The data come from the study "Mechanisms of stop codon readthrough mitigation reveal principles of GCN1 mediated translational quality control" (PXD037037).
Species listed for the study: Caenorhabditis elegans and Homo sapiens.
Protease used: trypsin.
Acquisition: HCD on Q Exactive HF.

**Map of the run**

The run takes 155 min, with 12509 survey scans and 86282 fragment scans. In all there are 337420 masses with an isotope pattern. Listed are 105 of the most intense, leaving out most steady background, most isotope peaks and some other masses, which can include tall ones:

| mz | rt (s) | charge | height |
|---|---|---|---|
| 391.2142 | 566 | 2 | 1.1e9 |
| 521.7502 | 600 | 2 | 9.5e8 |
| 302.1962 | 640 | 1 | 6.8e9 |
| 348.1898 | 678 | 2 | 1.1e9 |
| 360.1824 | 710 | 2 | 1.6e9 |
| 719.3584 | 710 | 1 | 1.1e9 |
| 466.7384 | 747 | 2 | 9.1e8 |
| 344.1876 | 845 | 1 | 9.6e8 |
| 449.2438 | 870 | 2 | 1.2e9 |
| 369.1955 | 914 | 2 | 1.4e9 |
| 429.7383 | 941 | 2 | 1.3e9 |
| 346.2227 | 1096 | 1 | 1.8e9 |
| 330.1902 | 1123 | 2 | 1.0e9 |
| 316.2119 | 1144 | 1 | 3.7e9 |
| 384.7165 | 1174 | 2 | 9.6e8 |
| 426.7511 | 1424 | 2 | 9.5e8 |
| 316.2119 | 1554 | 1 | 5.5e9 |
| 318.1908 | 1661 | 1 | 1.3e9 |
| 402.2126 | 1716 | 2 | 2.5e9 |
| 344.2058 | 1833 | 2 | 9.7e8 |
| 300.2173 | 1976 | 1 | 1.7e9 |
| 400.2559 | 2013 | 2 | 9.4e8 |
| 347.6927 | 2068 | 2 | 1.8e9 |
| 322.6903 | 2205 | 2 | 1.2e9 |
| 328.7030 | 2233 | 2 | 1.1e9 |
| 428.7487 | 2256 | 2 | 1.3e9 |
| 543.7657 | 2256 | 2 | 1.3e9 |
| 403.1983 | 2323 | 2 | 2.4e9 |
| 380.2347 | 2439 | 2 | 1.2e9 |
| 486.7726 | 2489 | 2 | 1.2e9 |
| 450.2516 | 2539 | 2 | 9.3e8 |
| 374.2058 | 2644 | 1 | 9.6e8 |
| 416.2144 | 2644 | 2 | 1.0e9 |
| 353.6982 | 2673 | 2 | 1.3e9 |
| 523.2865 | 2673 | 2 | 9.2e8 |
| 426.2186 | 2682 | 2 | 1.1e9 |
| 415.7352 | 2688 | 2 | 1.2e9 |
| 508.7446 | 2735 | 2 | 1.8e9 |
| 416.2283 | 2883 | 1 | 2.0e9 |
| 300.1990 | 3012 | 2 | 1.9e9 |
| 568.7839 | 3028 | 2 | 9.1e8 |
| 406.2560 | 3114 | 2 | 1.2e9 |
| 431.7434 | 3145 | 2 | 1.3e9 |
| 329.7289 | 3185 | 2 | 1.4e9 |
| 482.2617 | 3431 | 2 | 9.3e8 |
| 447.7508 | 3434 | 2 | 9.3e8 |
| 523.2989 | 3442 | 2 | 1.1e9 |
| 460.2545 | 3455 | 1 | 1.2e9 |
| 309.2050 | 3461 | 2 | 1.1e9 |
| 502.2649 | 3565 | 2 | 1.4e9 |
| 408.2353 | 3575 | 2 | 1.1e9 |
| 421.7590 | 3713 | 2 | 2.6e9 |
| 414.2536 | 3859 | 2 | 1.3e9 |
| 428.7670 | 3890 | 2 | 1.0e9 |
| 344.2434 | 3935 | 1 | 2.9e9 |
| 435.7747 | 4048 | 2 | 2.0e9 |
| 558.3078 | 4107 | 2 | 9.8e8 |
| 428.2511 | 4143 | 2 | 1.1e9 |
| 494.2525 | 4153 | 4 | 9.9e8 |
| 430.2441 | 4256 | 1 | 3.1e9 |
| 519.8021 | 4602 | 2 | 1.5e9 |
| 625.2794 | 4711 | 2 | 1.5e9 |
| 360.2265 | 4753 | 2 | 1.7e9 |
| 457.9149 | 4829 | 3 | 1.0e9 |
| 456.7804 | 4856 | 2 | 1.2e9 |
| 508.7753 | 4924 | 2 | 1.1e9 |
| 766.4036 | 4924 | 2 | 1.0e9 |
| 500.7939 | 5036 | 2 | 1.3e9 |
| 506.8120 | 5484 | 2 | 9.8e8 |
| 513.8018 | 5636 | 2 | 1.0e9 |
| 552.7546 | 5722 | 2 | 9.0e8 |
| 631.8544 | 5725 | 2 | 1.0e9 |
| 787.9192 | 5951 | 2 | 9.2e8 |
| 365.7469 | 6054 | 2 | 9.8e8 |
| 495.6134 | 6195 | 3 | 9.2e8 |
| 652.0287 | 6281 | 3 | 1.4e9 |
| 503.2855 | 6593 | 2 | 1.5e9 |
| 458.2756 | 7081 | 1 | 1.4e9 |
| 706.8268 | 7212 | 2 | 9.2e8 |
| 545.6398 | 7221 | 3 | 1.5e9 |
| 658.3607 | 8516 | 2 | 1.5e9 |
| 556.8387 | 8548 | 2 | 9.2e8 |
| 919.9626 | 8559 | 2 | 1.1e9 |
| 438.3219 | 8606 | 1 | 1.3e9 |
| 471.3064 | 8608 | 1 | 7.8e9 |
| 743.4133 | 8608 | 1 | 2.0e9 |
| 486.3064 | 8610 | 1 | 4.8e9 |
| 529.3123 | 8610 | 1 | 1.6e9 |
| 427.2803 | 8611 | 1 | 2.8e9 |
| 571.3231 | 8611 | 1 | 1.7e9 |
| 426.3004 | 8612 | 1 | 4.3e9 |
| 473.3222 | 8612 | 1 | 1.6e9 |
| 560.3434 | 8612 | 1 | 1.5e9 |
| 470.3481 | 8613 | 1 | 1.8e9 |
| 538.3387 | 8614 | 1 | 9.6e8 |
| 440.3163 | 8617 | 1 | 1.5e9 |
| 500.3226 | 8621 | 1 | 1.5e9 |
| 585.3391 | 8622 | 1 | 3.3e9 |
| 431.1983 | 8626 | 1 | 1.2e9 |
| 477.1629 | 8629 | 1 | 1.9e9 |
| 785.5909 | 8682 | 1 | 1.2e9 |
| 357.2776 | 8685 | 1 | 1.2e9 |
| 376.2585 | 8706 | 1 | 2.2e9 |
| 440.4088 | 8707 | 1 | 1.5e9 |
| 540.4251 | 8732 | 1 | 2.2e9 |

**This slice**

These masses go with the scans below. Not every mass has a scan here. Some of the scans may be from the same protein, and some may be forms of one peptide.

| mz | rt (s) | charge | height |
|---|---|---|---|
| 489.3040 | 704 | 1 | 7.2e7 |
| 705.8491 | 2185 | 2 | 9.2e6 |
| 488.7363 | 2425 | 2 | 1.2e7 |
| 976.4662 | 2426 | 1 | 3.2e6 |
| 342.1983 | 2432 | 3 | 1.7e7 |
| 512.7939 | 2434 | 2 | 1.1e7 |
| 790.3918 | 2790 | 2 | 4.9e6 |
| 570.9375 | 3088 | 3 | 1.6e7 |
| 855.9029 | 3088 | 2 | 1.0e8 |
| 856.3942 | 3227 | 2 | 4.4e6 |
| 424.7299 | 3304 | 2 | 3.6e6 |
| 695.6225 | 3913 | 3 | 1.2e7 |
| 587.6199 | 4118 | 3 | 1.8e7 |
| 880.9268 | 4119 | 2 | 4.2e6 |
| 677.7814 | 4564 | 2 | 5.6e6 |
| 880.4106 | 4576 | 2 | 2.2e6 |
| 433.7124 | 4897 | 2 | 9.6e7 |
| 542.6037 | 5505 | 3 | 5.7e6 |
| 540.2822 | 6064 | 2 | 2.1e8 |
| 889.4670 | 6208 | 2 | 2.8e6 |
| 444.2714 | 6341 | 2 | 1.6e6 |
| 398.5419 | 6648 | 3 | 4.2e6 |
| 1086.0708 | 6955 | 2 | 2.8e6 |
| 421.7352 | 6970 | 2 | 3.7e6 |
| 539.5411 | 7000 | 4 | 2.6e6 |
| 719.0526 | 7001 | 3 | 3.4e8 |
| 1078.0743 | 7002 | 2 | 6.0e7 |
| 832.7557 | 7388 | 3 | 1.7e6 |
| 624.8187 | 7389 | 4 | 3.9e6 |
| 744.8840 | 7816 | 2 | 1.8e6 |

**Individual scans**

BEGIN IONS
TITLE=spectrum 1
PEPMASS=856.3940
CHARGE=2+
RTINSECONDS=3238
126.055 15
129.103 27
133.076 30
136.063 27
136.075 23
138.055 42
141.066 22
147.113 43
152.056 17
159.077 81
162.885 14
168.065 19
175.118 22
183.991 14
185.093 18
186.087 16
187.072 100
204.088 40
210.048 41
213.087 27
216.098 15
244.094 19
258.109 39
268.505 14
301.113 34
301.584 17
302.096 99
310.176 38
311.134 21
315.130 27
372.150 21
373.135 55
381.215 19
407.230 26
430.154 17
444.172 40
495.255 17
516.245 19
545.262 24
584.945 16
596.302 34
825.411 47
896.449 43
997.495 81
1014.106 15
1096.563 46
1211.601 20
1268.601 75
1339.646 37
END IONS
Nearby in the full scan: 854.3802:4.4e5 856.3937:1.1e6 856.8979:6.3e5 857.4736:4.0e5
Call: DAN[+0.9840]AAGDVTATQTNAYK - high
Fragment annotation: y1+ +K at 147.113, y2+ +Y at 310.176, y3+ +A at 381.215, y4+ +N at 495.255, y5+ +T at 596.302, y7+ +TQ at 825.411, y8+ +A at 896.449, y9+ +T at 997.495, y10+ +V at 1096.563, y11+ +D at 1211.601, y12+ +G at 1268.601, y13+ +A at 1339.646, b2+ +DA at 187.072, b3+ +N[+0.9840] at 302.096, b4+ +A at 373.135, b5+ +A at 444.172, y1-H2O+ at 129.103, a2+ at 159.077, int NA at 186.087, int TN at 216.098, int AGD at 244.094, int AN[+0.9840]A at 258.109, int N[+0.9840]AAG at 315.130, immonium Y at 136.075

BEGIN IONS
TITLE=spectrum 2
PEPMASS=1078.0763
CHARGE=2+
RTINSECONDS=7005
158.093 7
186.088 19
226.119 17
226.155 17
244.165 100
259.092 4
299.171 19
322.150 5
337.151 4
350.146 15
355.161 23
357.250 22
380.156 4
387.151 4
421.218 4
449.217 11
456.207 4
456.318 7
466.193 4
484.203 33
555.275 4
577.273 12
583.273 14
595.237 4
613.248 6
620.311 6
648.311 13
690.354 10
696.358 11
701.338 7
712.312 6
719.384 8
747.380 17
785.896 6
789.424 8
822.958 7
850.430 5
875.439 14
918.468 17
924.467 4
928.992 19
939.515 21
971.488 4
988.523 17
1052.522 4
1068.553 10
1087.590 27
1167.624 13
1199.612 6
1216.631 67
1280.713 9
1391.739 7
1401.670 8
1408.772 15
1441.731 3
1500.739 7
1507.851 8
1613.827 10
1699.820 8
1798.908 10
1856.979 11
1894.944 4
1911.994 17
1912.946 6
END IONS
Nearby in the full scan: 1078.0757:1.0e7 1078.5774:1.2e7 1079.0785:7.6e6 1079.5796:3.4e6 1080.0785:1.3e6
Call: NALPDHVQIVEPQEEVLPK - high
Fragment annotation: y2+ +PK at 244.165, y3+ +L at 357.250, y4+ +V at 456.318, y8+ at 939.515, y9+ +E at 1068.553, y10+ +V at 1167.624, y11+ +I at 1280.713, y12+ +Q at 1408.772, y13+ +V at 1507.851, y14++ +H at 822.958, y16+ +PD at 1856.979, y16++ at 928.992, b2+ +NA at 186.088, b3+ +L at 299.171, b6+ +PDH at 648.311, b7+ +V at 747.380, b8+ +Q at 875.439, b9+ +I at 988.523, b10+ +V at 1087.590, b11+ +E at 1216.631, b13+ +PQ at 1441.731, b14++ +E at 785.896, b15+ +E at 1699.820, b16+ +V at 1798.908, b17+ +L at 1911.994, y2-H2O+ at 226.155, y12-NH3+ at 1391.739, b9-NH3+ at 971.488, b11-NH3+ at 1199.612, b17-NH3+ at 1894.944, a2+ at 158.093, a6+ at 620.311, a7+ at 719.384, int PQ at 226.119, int EE at 259.092, int EPQ-H2O at 337.151, int PDH at 350.146, int EPQ at 355.161, int QEE at 387.151, int PDHV at 449.217, int EPQE at 484.203, int PDHVQ at 577.273, int PQEEV at 583.273, int PDHVQI at 690.354, int PQEEVL at 696.358

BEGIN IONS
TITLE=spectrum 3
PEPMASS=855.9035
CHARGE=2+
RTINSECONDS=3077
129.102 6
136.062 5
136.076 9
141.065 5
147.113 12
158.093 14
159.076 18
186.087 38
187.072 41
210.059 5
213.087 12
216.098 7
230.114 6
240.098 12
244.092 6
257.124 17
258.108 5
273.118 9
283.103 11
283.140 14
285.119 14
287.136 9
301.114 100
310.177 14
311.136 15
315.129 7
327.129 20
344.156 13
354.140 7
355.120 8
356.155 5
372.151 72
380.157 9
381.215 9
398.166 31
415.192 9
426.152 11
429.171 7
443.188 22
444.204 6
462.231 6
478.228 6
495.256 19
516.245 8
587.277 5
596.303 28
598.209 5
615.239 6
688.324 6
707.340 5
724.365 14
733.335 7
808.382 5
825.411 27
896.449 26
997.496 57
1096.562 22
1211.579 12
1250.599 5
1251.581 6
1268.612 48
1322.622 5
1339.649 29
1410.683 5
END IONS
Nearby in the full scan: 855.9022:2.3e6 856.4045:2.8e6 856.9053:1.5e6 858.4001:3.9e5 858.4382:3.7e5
Compared with scan 1, this peptide measures about 0.98 Da lighter. The peaks in common include scan 1's y4+, y5+, y7+, y8+, y9+, y10+, y12+ and y13+. Shifted by that mass: scan 1's b3+ to 301.114, b4+ to 372.151, b5+ to 443.188.
Call: DANAAGDVTATQTNAYK - high
Fragment annotation: y1+ +K at 147.113, y2+ +Y at 310.177, y3+ +A at 381.215, y4+ +N at 495.256, y5+ +T at 596.303, y6+ +Q at 724.365, y7+ +T at 825.411, y8+ +A at 896.449, y9+ +T at 997.496, y10+ +V at 1096.562, y12+ +GD at 1268.612, y13+ +A at 1339.649, y14+ +A at 1410.683, b2+ +DA at 187.072, b3+ +N at 301.114, b4+ +A at 372.151, b5+ +A at 443.188, b7+ +GD at 615.239, y1-H2O+ at 129.102, y4-NH3+ at 478.228, y6-NH3+ at 707.340, y7-NH3+ at 808.382, y12-H2O+ at 1250.599, y12-NH3+ at 1251.581, y13-NH3+ at 1322.622, b3-H2O+ at 283.103, b4-H2O+ at 354.140, b7-NH3+ at 598.209, a2+ at 159.076, a3+ at 273.118, a4+ at 344.156, a5+ at 415.192, int AN-CO at 158.093, int AN at 186.087, int TN at 216.098, int TQ at 230.114, int AGD at 244.092, int ANA at 257.124, int TNA at 287.136, int AAGD at 315.129, immonium Y at 136.076

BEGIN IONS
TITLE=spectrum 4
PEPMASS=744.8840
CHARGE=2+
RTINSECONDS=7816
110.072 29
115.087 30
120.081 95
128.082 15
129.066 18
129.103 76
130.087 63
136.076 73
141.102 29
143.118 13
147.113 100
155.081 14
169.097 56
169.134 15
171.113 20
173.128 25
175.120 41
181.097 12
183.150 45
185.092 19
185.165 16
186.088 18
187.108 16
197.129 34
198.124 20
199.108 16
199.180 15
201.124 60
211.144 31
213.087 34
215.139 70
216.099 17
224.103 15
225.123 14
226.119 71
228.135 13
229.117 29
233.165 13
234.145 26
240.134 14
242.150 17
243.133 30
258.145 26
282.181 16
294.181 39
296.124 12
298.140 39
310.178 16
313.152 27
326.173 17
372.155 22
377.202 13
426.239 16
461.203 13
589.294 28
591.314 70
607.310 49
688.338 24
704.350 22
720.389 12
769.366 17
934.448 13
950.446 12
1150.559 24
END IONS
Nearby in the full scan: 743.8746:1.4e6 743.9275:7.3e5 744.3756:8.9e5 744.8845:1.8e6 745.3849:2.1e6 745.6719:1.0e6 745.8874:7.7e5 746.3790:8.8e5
Call: LPQSLDDIP[+15.9949]AEFK - medium
Fragment annotation: y1+ +K at 147.113, y2+ +F at 294.181, y5+ +P[+15.9949]AE at 607.310, y6+ +I at 720.389, y8+ +DD at 950.446, y10+ +SL at 1150.559, y12++ +PQ at 688.338, b2+ +LP at 211.144, b4+ +QS at 426.239, b7+ +LDD at 769.366, y1-H2O+ at 129.103, y1-NH3+ at 130.087, y5-H2O+ at 589.294, a2+ at 183.150, int PQS at 313.152, int P[+15.9949]AEF at 461.203, immonium F at 120.081

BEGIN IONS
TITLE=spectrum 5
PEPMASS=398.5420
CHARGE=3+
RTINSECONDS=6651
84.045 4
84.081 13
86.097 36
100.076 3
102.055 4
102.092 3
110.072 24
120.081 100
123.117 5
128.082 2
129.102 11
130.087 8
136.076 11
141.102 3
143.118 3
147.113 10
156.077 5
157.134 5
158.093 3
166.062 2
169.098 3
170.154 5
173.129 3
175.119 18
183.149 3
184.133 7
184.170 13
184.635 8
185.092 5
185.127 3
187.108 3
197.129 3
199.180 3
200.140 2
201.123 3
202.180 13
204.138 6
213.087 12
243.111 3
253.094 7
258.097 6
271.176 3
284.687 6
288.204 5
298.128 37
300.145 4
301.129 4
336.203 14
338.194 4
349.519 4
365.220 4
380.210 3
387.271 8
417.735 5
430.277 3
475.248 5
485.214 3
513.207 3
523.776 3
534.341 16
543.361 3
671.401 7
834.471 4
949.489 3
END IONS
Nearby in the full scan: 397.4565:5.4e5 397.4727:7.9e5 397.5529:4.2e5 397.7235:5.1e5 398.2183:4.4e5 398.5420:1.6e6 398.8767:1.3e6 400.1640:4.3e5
Call: FPDYHFVIR - high
Fragment annotation: y1+ +R at 175.119, y2+ +I at 288.204, y3+ +V at 387.271, y4+ +F at 534.341, y5+ +H at 671.401, y5++ at 336.203, y6+ +Y at 834.471, y6++ at 417.735, y7+ +D at 949.489, y7++ at 475.248, y8++ +P at 523.776, y8+++ at 349.519, y1-NH3+ at 158.093, y2-NH3+ at 271.176, int PD-CO at 185.092, int PD at 213.087, int YH at 301.129, int PDYH at 513.207, immonium L/I at 86.097, immonium H at 110.072, immonium F at 120.081, immonium Y at 136.076

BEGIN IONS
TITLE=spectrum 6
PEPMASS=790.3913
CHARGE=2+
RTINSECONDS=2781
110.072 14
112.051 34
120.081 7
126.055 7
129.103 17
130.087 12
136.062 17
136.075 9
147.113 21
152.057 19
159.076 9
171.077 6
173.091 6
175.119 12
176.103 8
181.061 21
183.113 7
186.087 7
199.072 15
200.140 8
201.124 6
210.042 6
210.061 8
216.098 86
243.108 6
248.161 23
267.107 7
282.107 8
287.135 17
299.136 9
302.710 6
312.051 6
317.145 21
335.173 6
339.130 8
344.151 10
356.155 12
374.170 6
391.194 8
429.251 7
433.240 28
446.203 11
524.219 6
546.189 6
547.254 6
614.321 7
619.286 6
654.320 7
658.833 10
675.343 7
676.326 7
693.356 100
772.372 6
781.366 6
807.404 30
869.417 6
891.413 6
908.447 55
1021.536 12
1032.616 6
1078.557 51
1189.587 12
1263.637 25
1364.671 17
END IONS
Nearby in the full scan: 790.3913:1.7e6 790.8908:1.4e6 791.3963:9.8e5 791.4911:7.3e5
Call: SQTGQGITNPYGQTK - high
Fragment annotation: y1+ +K at 147.113, y2+ +T at 248.161, y4+ +GQ at 433.240, y6+ +PY at 693.356, y7+ +N at 807.404, y8+ +T at 908.447, y9+ +I at 1021.536, y10+ +G at 1078.557, y12+ +GQ at 1263.637, y13+ +T at 1364.671, b2+ +SQ at 216.098, b3+ +T at 317.145, b4+ +G at 374.170, y1-H2O+ at 129.103, y1-NH3+ at 130.087, y6-H2O+ at 675.343, y6-NH3+ at 676.326, y8-NH3+ at 891.413, y11-NH3+ at 1189.587, b2-NH3+ at 199.072, b3-H2O+ at 299.136, b4-H2O+ at 356.155, b7-H2O+ at 654.320, b9-H2O+ at 869.417, int TG at 159.076, int GQ at 186.087, int GQG at 243.108, int QTG at 287.135, int PYGQ at 446.203, int PYGQT at 547.254, immonium Y at 136.075

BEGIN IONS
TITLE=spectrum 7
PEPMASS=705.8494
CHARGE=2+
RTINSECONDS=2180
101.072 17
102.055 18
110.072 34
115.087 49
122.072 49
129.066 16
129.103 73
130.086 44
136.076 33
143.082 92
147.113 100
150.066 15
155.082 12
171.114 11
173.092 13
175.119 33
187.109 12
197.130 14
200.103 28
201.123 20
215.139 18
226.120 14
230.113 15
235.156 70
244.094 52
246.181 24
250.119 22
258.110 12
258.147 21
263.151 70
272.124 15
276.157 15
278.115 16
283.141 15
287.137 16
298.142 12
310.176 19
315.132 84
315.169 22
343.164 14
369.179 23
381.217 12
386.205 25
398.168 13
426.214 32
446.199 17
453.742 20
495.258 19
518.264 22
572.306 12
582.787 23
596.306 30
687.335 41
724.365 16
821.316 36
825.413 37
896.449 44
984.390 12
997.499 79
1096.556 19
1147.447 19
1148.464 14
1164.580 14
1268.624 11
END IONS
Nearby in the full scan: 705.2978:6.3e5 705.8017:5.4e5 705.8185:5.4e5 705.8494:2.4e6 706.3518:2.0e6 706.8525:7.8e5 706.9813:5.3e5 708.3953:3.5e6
Against scan 3, this peptide measures about 300.11 Da lighter. Recurring here: scan 3's y4+, y5+, y6+, y7+, y8+, y9+, y10+ and y12+. Shifted by that mass: scan 3's b5+ to 143.082 (b2+ here), b7+ to 315.132 (b4+ here).
Call: AAGDVTATQTNAYK - high
Fragment annotation: y1+ +K at 147.113, y2+ +Y at 310.176, y3+ +A at 381.217, y4+ +N at 495.258, y5+ +T at 596.306, y6+ +Q at 724.365, y7+ +T at 825.413, y8+ +A at 896.449, y9+ +T at 997.499, y10+ +V at 1096.556, y12+ +GD at 1268.624, b2+ +AA at 143.082, b3+ +G at 200.103, b4+ +D at 315.132, b8+ at 687.335, y1-H2O+ at 129.103, y1-NH3+ at 130.086, a2+ at 115.087, a4+ at 287.137, int AG at 129.066, int TA-H2O at 155.082, int TA at 173.092, int VT at 201.123, int TQ at 230.113, int AGD at 244.094, int GDV at 272.124, int AGDV at 343.164, immonium Q at 101.072, immonium Y at 136.076

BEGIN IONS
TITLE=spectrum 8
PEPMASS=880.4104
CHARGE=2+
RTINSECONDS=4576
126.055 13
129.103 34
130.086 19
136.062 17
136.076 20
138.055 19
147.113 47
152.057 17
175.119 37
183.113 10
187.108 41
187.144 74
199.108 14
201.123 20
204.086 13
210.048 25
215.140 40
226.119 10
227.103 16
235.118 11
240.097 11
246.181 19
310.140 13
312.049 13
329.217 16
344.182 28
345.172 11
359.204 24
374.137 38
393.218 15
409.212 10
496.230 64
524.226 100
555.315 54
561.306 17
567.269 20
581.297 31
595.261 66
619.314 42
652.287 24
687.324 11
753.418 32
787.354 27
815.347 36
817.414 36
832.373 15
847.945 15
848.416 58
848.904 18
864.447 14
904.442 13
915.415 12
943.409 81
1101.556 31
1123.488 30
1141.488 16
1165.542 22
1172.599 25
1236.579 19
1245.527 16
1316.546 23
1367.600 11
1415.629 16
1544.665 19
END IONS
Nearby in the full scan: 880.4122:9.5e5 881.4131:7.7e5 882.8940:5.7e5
Call: [-17.0265]-QQFHAGYQPTPEM[+15.9949]VK - high
Fragment annotation: y1+ +K at 147.113, y2+ +V at 246.181, y3+ +M[+15.9949] at 393.218, y5+ +PE at 619.314, y7+ +PT at 817.414, y7++ at 409.212, y10+ +GYQ at 1165.542, y11+ +A at 1236.579, y12++ +H at 687.324, b2+ +[-17.0265]-QQ at 240.097, b4+ +FH at 524.226, b5+ +A at 595.261, b6+ +G at 652.287, b7+ +Y at 815.347, b8+ +Q at 943.409, b12+ at 1367.600, y1-H2O+ at 129.103, y1-NH3+ at 130.086, y3-CH4SO+ at 329.217, y5-CH4SO+ at 555.315, y7-CH4SO+ at 753.418, y10-CH4SO+ at 1101.556, y11-CH4SO+ at 1172.599, b10-H2O+ at 1123.488, a4+ at 496.230, a5+ at 567.269, a7+ at 787.354, a8+ at 915.415, precursor-CH4SO++ at 848.416, int PEM[+15.9949] at 374.137, immonium Y at 136.076

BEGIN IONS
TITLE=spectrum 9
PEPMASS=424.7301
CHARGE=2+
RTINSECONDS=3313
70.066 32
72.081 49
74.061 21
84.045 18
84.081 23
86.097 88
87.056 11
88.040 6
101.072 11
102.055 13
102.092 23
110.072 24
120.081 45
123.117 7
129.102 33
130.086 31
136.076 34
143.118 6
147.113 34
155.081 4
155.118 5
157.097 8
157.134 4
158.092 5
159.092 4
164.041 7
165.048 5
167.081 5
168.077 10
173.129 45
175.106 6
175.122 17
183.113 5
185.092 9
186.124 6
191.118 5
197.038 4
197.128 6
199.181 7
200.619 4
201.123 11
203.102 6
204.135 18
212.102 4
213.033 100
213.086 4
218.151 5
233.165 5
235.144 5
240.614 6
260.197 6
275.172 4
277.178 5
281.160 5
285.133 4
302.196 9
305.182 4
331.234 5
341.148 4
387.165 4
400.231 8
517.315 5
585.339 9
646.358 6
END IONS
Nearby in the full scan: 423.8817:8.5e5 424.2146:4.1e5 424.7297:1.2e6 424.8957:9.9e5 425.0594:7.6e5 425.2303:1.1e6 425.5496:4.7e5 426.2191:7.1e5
Call: TTEWAIK - high
Fragment annotation: y1+ +K at 147.113, y2+ +I at 260.197, y3+ +A at 331.234, y4+ +W at 517.315, y5+ +E at 646.358, b2+ +TT at 203.102, y1-H2O+ at 129.102, y1-NH3+ at 130.086, b2-H2O+ at 185.092, a1+ at 74.061, a2+ at 175.106, int EWA at 387.165, immonium E-H2O at 84.045, immonium K-NH3 at 84.081, immonium L/I at 86.097, immonium E at 102.055, immonium W at 159.092

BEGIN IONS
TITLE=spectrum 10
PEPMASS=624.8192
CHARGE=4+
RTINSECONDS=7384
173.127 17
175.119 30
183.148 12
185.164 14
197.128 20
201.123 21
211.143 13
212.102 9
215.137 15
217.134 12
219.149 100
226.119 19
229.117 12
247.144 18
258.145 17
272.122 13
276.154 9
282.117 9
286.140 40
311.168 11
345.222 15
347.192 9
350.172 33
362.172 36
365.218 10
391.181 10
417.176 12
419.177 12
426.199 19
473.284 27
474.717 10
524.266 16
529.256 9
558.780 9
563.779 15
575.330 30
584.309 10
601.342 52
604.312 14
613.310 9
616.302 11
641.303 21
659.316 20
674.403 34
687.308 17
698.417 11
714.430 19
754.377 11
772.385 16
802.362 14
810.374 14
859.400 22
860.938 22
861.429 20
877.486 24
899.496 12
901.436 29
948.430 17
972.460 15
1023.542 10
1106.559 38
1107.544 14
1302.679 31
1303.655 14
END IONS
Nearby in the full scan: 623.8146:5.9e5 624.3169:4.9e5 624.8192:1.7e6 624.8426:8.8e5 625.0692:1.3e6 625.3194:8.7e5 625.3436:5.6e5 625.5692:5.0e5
Call: FVDGLMIHSGHPVNDYIQQAVR - high
Fragment annotation: y1+ +R at 175.119, y3+ +AV at 345.222, y4+ +Q at 473.284, y5+ +Q at 601.342, y6+ +I at 714.430, y7+ +Y at 877.486, y9+ +ND at 1106.559, y11+ +PV at 1302.679, y15++ at 860.938, b2+ +FV at 247.144, b3+ +D at 362.172, b10++ at 529.256, b15++ at 810.374, y5-NH3+ at 584.309, a2+ at 219.149, int VDG at 272.122, int DGL at 286.140, int HSGH at 419.177, int PVND at 426.199

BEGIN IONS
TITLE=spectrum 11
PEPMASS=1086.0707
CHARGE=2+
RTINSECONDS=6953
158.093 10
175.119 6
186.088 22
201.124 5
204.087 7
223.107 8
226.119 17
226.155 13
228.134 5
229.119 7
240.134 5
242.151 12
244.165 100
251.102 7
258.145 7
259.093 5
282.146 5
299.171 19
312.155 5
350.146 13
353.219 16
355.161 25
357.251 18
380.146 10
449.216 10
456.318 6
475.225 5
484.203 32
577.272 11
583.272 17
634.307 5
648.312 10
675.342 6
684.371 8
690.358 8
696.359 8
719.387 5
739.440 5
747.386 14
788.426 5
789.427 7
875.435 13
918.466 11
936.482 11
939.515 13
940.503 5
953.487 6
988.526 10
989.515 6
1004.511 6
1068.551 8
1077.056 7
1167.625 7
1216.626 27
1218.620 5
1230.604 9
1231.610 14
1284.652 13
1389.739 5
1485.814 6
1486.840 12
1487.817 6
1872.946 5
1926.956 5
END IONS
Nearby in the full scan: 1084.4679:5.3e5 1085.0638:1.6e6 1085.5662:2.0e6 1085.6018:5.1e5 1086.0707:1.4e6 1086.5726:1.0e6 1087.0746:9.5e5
Call: unassigned

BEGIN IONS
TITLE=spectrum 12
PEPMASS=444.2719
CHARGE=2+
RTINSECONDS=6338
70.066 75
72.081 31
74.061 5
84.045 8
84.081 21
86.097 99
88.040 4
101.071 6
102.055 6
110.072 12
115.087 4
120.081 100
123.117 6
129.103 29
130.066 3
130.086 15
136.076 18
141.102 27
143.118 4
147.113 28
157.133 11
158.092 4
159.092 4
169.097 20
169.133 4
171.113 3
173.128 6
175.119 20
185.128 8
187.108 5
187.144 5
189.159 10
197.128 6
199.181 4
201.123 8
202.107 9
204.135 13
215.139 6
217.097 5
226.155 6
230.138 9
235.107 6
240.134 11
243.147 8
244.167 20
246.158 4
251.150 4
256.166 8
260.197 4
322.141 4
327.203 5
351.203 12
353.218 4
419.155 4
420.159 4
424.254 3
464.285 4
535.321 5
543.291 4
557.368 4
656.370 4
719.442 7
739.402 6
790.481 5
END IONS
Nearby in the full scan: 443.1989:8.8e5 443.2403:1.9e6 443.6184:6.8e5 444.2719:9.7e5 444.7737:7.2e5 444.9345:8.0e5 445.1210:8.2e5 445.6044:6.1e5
Call: PAALALFGK - high
Fragment annotation: y1+ +K at 147.113, y2+ +G at 204.135, y3+ +F at 351.203, y4+ +L at 464.285, y5+ +A at 535.321, y7+ +AL at 719.442, y8+ +A at 790.481, b2+ +PA at 169.097, b3+ +A at 240.134, b4+ +L at 353.218, b5+ +A at 424.254, y1-H2O+ at 129.103, y1-NH3+ at 130.086, y2-NH3+ at 187.108, a2+ at 141.102, int AL-CO at 157.133, int AL at 185.128, int AAL at 256.166, int AALA at 327.203, immonium P at 70.066, immonium K-NH3 at 84.081, immonium L/I at 86.097, immonium F at 120.081

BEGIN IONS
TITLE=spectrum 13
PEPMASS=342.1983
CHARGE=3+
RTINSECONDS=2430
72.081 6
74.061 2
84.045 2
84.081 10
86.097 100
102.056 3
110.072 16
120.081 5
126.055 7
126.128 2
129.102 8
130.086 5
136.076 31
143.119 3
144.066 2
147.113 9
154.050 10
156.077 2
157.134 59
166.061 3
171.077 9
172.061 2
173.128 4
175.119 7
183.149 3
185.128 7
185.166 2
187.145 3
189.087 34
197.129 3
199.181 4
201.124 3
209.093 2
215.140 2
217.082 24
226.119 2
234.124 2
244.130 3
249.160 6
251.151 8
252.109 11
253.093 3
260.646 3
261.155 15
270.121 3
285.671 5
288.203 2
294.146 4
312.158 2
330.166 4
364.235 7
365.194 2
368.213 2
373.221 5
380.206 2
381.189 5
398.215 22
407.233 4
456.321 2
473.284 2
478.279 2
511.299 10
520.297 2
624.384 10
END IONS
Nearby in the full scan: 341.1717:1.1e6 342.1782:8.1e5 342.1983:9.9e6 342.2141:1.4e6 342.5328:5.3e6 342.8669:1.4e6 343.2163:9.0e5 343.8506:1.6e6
Call: AISEIIHNK - high
Fragment annotation: y1+ +K at 147.113, y1++ at 74.061, y2+ +N at 261.155, y3+ +H at 398.215, y4+ +I at 511.299, y5+ +I at 624.384, b2+ +AI at 185.128, y1-H2O+ at 129.102, y1-NH3+ at 130.086, y2-NH3+ at 244.130, y3-H2O+ at 380.206, y3-NH3+ at 381.189, y6-H2O++ at 368.213, a2+ at 157.134, int IS-CO at 173.128, int SE-CO at 189.087, int IS at 201.124, int SE at 217.082, int IH at 251.151, int HN at 252.109, int ISE-H2O at 312.158, int ISE at 330.166, int IIH at 364.235, int IHN at 365.194, int IIHN at 478.279, immonium E-H2O at 84.045, immonium K-NH3 at 84.081, immonium L/I at 86.097, immonium E at 102.056, immonium H at 110.072

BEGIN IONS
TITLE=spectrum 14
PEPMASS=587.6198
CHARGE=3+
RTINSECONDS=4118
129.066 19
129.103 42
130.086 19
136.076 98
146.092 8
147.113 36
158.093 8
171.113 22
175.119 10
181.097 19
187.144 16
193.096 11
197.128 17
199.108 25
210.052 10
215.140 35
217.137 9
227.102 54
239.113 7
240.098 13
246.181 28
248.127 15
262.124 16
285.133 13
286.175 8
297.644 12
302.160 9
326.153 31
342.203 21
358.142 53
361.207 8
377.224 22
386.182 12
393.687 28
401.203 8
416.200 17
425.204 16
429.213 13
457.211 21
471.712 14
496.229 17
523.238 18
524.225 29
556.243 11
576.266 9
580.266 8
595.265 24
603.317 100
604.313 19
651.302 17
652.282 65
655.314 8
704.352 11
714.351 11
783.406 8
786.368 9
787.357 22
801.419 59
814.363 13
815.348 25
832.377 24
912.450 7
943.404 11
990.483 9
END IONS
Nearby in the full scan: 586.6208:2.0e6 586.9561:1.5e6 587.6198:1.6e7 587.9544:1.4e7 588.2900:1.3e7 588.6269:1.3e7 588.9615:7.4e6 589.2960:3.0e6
Call: QQFHAGYQPTPEMVK - high
Fragment annotation: y1+ +K at 147.113, y2+ +V at 246.181, y3+ +M at 377.224, y5+ +PE at 603.317, y5++ at 302.160, y6+ +T at 704.352, y7+ +P at 801.419, b7+ at 832.377, y1-H2O+ at 129.103, y1-NH3+ at 130.086, y7-H2O+ at 783.406, y8-NH3+ at 912.450, b2-H2O+ at 239.113, b2-NH3+ at 240.098, b3-H2O+ at 386.182, b4-H2O+ at 523.238, b4-NH3+ at 524.225, b4-H2O++ at 262.124, b5-NH3+ at 595.265, b5-H2O++ at 297.644, b6-H2O+ at 651.302, b6-NH3+ at 652.282, b6-H2O++ at 326.153, b7-H2O+ at 814.363, b7-NH3+ at 815.348, b8-NH3+ at 943.404, b8-H2O++ at 471.712, int AG at 129.066, int PT-CO at 171.113, int PT-H2O at 181.097, int PT at 199.108, int PE at 227.102, int FH at 285.133, int PEM at 358.142, int PTPE at 425.204, int PEMV at 457.211, int PTPEM at 556.243, int PTPEMV at 655.314, immonium Y at 136.076

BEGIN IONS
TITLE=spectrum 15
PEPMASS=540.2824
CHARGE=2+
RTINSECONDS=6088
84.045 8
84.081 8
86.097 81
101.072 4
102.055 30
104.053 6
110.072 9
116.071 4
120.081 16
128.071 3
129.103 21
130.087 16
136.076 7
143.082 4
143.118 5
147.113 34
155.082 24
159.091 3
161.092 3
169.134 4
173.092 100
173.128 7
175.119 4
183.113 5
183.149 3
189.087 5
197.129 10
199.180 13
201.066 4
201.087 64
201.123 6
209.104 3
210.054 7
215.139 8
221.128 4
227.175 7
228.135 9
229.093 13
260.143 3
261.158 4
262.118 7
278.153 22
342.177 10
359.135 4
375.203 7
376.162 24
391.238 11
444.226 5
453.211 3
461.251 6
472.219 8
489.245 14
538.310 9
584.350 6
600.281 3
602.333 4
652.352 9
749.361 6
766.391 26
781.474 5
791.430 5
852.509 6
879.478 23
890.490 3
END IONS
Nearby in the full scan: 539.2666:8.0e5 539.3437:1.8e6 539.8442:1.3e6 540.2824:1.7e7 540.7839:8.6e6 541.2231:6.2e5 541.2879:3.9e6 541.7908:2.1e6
Call: AELNNFLMK - high
Fragment annotation: y1+ +K at 147.113, y2+ +M at 278.153, y3+ +L at 391.238, y4+ +F at 538.310, y5+ +N at 652.352, y6+ +N at 766.391, y7+ +L at 879.478, b2+ +AE at 201.087, y1-H2O+ at 129.103, y1-NH3+ at 130.087, y2-H2O+ at 260.143, y6-NH3+ at 749.361, a2+ at 173.092, int LN at 228.135, int NN at 229.093, int FL at 261.158, int NF at 262.118, int LNN at 342.177, int NFL at 375.203, int NNF at 376.162, int LNNF at 489.245, immonium E-H2O at 84.045, immonium K-NH3 at 84.081, immonium L/I at 86.097, immonium E at 102.055, immonium M at 104.053, immonium F at 120.081

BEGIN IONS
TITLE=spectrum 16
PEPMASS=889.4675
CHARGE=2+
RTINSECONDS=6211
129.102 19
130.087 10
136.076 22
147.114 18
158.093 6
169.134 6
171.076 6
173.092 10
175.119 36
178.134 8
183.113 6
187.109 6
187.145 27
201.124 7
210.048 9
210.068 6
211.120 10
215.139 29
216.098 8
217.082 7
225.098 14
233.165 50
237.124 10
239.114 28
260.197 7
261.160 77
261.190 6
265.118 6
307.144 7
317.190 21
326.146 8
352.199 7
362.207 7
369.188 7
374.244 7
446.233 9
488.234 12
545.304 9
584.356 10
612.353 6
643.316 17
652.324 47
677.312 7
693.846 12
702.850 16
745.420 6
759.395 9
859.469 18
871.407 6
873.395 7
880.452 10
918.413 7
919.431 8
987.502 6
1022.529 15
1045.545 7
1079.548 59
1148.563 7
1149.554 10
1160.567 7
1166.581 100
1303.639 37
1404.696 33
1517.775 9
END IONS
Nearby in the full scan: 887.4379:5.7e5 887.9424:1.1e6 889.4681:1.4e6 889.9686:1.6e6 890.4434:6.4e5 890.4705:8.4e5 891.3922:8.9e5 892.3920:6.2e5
Call: LFITHSGYNSIVEAAR - high
Fragment annotation: y1+ +R at 175.119, y3+ +AA at 317.190, y4+ +E at 446.233, y5+ +V at 545.304, y7+ +SI at 745.420, y8+ +N at 859.469, y9+ +Y at 1022.529, y10+ +G at 1079.548, y11+ +S at 1166.581, y12+ +H at 1303.639, y12++ at 652.324, y13+ +T at 1404.696, y13++ at 702.850, y14+ +I at 1517.775, y14++ at 759.395, b2+ +LF at 261.160, b3+ +I at 374.244, b5+ +TH at 612.353, y1-NH3+ at 158.093, y11-H2O+ at 1148.563, y11-NH3+ at 1149.554, y12-H2O++ at 643.316, y13-H2O++ at 693.846, a2+ at 233.165, a5+ at 584.356, int SI-H2O at 183.113, int IT-CO at 187.145, int SI at 201.124, int TH-CO at 211.120, int IT at 215.139, int HS at 225.098, int TH at 239.114, int THS at 326.146, int ITH at 352.199, int FIT at 362.207, immonium Y at 136.076

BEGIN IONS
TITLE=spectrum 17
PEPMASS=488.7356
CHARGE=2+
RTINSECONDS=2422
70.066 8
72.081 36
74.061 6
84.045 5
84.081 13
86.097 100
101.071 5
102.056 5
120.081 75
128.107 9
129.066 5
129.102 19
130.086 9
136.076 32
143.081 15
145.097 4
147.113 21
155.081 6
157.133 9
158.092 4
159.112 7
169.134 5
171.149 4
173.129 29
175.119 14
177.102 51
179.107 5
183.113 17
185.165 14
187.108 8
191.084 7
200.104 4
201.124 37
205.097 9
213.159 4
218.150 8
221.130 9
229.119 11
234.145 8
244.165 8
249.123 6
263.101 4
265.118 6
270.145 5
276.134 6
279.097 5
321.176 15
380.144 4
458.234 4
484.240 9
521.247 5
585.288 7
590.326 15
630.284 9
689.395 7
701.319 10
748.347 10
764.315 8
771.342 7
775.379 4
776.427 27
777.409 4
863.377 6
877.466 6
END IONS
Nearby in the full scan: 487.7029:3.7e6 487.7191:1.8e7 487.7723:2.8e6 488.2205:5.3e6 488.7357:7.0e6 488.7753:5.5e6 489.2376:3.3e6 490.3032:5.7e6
Call: LDYTYSSK - high
Fragment annotation: y1+ +K at 147.113, y2+ +S at 234.145, y3+ +S at 321.176, y4+ +Y at 484.240, y5+ +T at 585.288, y6+ +Y at 748.347, y7+ +D at 863.377, b2+ +LD at 229.119, y1-H2O+ at 129.102, y1-NH3+ at 130.086, a2+ at 201.124, int DYT at 380.144, immonium T at 74.061, immonium K-NH3 at 84.081, immonium L/I at 86.097, immonium Y at 136.076

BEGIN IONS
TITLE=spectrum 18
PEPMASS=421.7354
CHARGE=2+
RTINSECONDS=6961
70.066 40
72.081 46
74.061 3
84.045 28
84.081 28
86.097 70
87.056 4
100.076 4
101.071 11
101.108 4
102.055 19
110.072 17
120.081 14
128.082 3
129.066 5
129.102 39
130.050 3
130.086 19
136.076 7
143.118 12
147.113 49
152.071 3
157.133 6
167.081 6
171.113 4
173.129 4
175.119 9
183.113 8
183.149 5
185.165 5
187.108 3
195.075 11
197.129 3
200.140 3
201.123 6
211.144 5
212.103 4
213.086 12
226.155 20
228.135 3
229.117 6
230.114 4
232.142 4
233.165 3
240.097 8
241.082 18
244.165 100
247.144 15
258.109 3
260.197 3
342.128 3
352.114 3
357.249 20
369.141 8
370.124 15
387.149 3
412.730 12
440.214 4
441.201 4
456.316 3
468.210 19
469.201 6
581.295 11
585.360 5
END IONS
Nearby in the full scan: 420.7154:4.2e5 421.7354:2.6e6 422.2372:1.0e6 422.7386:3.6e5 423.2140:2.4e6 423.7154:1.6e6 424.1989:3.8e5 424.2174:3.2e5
Against scan 2, the neutral mass is about 1312.68 Da lighter. Shared peaks include that scan's y2+, y3+ and y4+. Shifted by that mass: scan 2's b15+ to 387.149 (b3+ here).
Call: QEEVLPK - high
Fragment annotation: y1+ +K at 147.113, y2+ +P at 244.165, y3+ +L at 357.249, y4+ +V at 456.316, y5+ +E at 585.360, b2+ +QE at 258.109, b3+ +E at 387.149, y1-H2O+ at 129.102, y1-NH3+ at 130.086, y2-H2O+ at 226.155, b2-H2O+ at 240.097, b2-NH3+ at 241.082, b3-H2O+ at 369.141, b3-NH3+ at 370.124, b4-H2O+ at 468.210, b5-H2O+ at 581.295, a1+ at 101.071, a2+ at 230.114, precursor-H2O++ at 412.730, int LP-CO at 183.149, int EV-CO at 201.123, int LP at 211.144, int EV at 229.117, immonium P at 70.066, immonium V at 72.081, immonium E-H2O at 84.045, immonium K-NH3 at 84.081, immonium L/I at 86.097, immonium K at 101.108, immonium E at 102.055

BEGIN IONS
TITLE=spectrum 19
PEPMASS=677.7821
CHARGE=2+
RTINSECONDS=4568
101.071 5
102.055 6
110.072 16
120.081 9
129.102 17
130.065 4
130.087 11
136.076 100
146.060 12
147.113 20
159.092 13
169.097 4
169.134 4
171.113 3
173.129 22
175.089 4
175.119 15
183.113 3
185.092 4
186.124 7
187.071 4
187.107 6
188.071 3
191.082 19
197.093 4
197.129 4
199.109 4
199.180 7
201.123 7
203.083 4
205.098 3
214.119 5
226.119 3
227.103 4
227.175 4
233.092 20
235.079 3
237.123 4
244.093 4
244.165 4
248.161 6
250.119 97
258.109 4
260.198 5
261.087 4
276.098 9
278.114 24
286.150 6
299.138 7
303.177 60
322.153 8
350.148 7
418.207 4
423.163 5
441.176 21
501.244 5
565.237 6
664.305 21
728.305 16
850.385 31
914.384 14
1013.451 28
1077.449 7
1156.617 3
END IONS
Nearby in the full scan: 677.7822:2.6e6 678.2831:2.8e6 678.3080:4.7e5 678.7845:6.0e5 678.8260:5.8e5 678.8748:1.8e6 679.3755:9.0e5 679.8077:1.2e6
Call: NYYWYM[+15.9949]DQR - high
Fragment annotation: y1+ +R at 175.119, y2+ +Q at 303.177, y3+ +D at 418.207, y4+ +M[+15.9949] at 565.237, y5+ +Y at 728.305, y6+ +W at 914.384, y7+ +Y at 1077.449, b2+ +NY at 278.114, b3+ +Y at 441.176, y2-NH3+ at 286.150, y4-CH4SO+ at 501.244, y5-CH4SO+ at 664.305, y6-CH4SO+ at 850.385, y7-CH4SO+ at 1013.451, b2-NH3+ at 261.087, b3-H2O+ at 423.163, a2+ at 250.119, int DQ at 244.093, int YW-CO at 322.153, int YW at 350.148, immonium Q at 101.071, immonium Y at 136.076, immonium W at 159.092

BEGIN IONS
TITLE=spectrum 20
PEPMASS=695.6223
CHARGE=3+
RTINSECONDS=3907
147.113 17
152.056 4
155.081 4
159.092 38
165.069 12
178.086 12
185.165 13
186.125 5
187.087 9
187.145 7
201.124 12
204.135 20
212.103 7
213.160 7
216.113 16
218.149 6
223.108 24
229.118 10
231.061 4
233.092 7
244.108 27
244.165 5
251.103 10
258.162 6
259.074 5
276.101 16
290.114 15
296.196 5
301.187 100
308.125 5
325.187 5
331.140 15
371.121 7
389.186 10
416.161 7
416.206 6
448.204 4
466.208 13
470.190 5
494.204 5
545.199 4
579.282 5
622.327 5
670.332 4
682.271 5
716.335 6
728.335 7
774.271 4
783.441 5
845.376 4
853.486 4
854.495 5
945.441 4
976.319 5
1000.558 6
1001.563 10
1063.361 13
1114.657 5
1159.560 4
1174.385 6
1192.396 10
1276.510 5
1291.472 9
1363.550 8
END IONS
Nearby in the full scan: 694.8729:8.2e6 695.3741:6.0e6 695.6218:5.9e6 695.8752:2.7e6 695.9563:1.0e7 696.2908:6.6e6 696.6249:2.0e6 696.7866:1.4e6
Call: unidentified

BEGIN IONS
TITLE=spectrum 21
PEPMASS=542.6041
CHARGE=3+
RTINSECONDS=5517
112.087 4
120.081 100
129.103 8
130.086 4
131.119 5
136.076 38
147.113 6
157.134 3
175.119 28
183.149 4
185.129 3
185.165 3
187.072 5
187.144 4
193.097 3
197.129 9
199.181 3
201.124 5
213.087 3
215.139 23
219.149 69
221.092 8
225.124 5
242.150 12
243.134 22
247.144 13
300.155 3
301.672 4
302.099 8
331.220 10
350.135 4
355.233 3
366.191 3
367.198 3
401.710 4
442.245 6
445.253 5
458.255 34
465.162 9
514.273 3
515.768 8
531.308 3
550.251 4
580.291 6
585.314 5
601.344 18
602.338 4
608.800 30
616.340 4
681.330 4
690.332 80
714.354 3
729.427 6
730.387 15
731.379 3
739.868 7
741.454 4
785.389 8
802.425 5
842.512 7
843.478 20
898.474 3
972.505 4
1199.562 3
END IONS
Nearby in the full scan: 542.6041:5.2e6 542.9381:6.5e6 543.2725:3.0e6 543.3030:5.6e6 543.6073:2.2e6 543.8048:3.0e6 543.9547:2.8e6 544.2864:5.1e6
Call: FVYGEDIAEAAERR - high
Fragment annotation: y1+ +R at 175.119, y2+ +R at 331.220, y5+ +AAE at 602.338, y5++ at 301.672, y6+ +E at 731.379, y6++ at 366.191, y7+ +A at 802.425, y7++ at 401.710, y8++ +I at 458.255, y9++ +D at 515.768, y10++ +E at 580.291, y11++ +G at 608.800, y12++ +Y at 690.332, y13++ +V at 739.868, b2+ +FV at 247.144, y4-NH3+ at 514.273, y5-NH3+ at 585.314, y6-NH3+ at 714.354, y7-NH3+ at 785.389, y8-NH3+ at 898.474, y11-NH3+ at 1199.562, y12-H2O++ at 681.330, a2+ at 219.149, int IA-CO at 157.134, int IA at 185.129, int GE at 187.072, int YG-CO at 193.097, int YG at 221.092, int DIA at 300.155, int GED at 302.099, int YGE at 350.135, int YGED at 465.162, immonium R-NH3 at 112.087, immonium F at 120.081, immonium Y at 136.076

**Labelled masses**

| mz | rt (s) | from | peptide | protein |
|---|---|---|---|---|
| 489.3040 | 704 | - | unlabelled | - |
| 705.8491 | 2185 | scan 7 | AAGDVTATQTNAYK | lmp-1 |
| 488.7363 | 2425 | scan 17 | LDYTYSSK | perm-3 |
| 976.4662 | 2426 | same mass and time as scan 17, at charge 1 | LDYTYSSK | perm-3 |
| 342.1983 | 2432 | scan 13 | AISEIIHNK | ugt-46 |
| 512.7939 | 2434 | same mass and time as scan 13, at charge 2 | AISEIIHNK | ugt-46 |
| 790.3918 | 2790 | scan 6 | SQTGQGITNPYGQTK | gale-1 |
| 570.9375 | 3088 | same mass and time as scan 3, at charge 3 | DANAAGDVTATQTNAYK | lmp-1 |
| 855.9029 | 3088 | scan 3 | DANAAGDVTATQTNAYK | lmp-1 |
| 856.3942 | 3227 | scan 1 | DAN[+0.9840]AAGDVTATQTNAYK | lmp-1 |
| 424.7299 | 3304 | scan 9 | TTEWAIK | ugt-46 |
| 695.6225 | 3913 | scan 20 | unlabelled | - |
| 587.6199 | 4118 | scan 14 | QQFHAGYQPTPEMVK | far-6 |
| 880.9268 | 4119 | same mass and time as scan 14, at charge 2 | QQFHAGYQPTPEMVK | far-6 |
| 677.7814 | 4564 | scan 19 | NYYWYM[+15.9949]DQR | nars-1 |
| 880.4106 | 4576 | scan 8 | [-17.0265]-QQFHAGYQPTPEM[+15.9949]VK | far-6 |
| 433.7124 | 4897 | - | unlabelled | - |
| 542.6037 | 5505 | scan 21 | FVYGEDIAEAAERR | nars-1 |
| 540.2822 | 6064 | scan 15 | AELNNFLMK | rps-3 |
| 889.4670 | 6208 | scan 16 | LFITHSGYNSIVEAAR | ugt-46 |
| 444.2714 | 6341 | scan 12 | PAALALFGK | far-6 |
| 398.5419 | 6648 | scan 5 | FPDYHFVIR | ugt-46 |
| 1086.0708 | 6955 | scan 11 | unlabelled | - |
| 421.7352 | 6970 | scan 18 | QEEVLPK | rps-3 |
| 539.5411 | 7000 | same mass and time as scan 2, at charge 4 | NALPDHVQIVEPQEEVLPK | rps-3 |
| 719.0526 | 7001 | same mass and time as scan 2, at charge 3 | NALPDHVQIVEPQEEVLPK | rps-3 |
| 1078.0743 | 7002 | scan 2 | NALPDHVQIVEPQEEVLPK | rps-3 |
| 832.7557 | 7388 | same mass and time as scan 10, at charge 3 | FVDGLMIHSGHPVNDYIQQAVR | rps-3 |
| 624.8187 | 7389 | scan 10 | FVDGLMIHSGHPVNDYIQQAVR | rps-3 |
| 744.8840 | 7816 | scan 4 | LPQSLDDIP[+15.9949]AEFK (uncertain) | far-6, if the peptide is right |

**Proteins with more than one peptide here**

- Scans 1, 3 and 7: 2 peptides of LAMP family protein lmp-1 (lmp-1, Q11117). These scans cover residues 136-152 of its 237 residues.
- Scans 2, 10, 15 and 18: 4 peptides of Small ribosomal subunit protein uS3 (rps-3, P48152). These scans cover residues 21-29, 154-175 and 204-222 of its 247 residues.
- Scans 5, 9, 13 and 16: 4 peptides of Putative UDP-glucuronosyltransferase ugt-46 (ugt-46, Q10941). These scans cover residues 323-331, 368-383, 428-436 and 463-469 of its 531 residues.
- Scans 8, 12 and 14: 2 peptides of Fatty-acid and retinol-binding protein 1 (far-6, Q9XUB7). These scans cover residues 105-113 and 123-137 of its 184 residues. Scan 4 may belong here too.
- Scans 19 and 21: 2 peptides of Asparagine--tRNA ligase, cytoplasmic (nars-1, Q19722). These scans cover residues 410-423 and 495-503 of its 545 residues.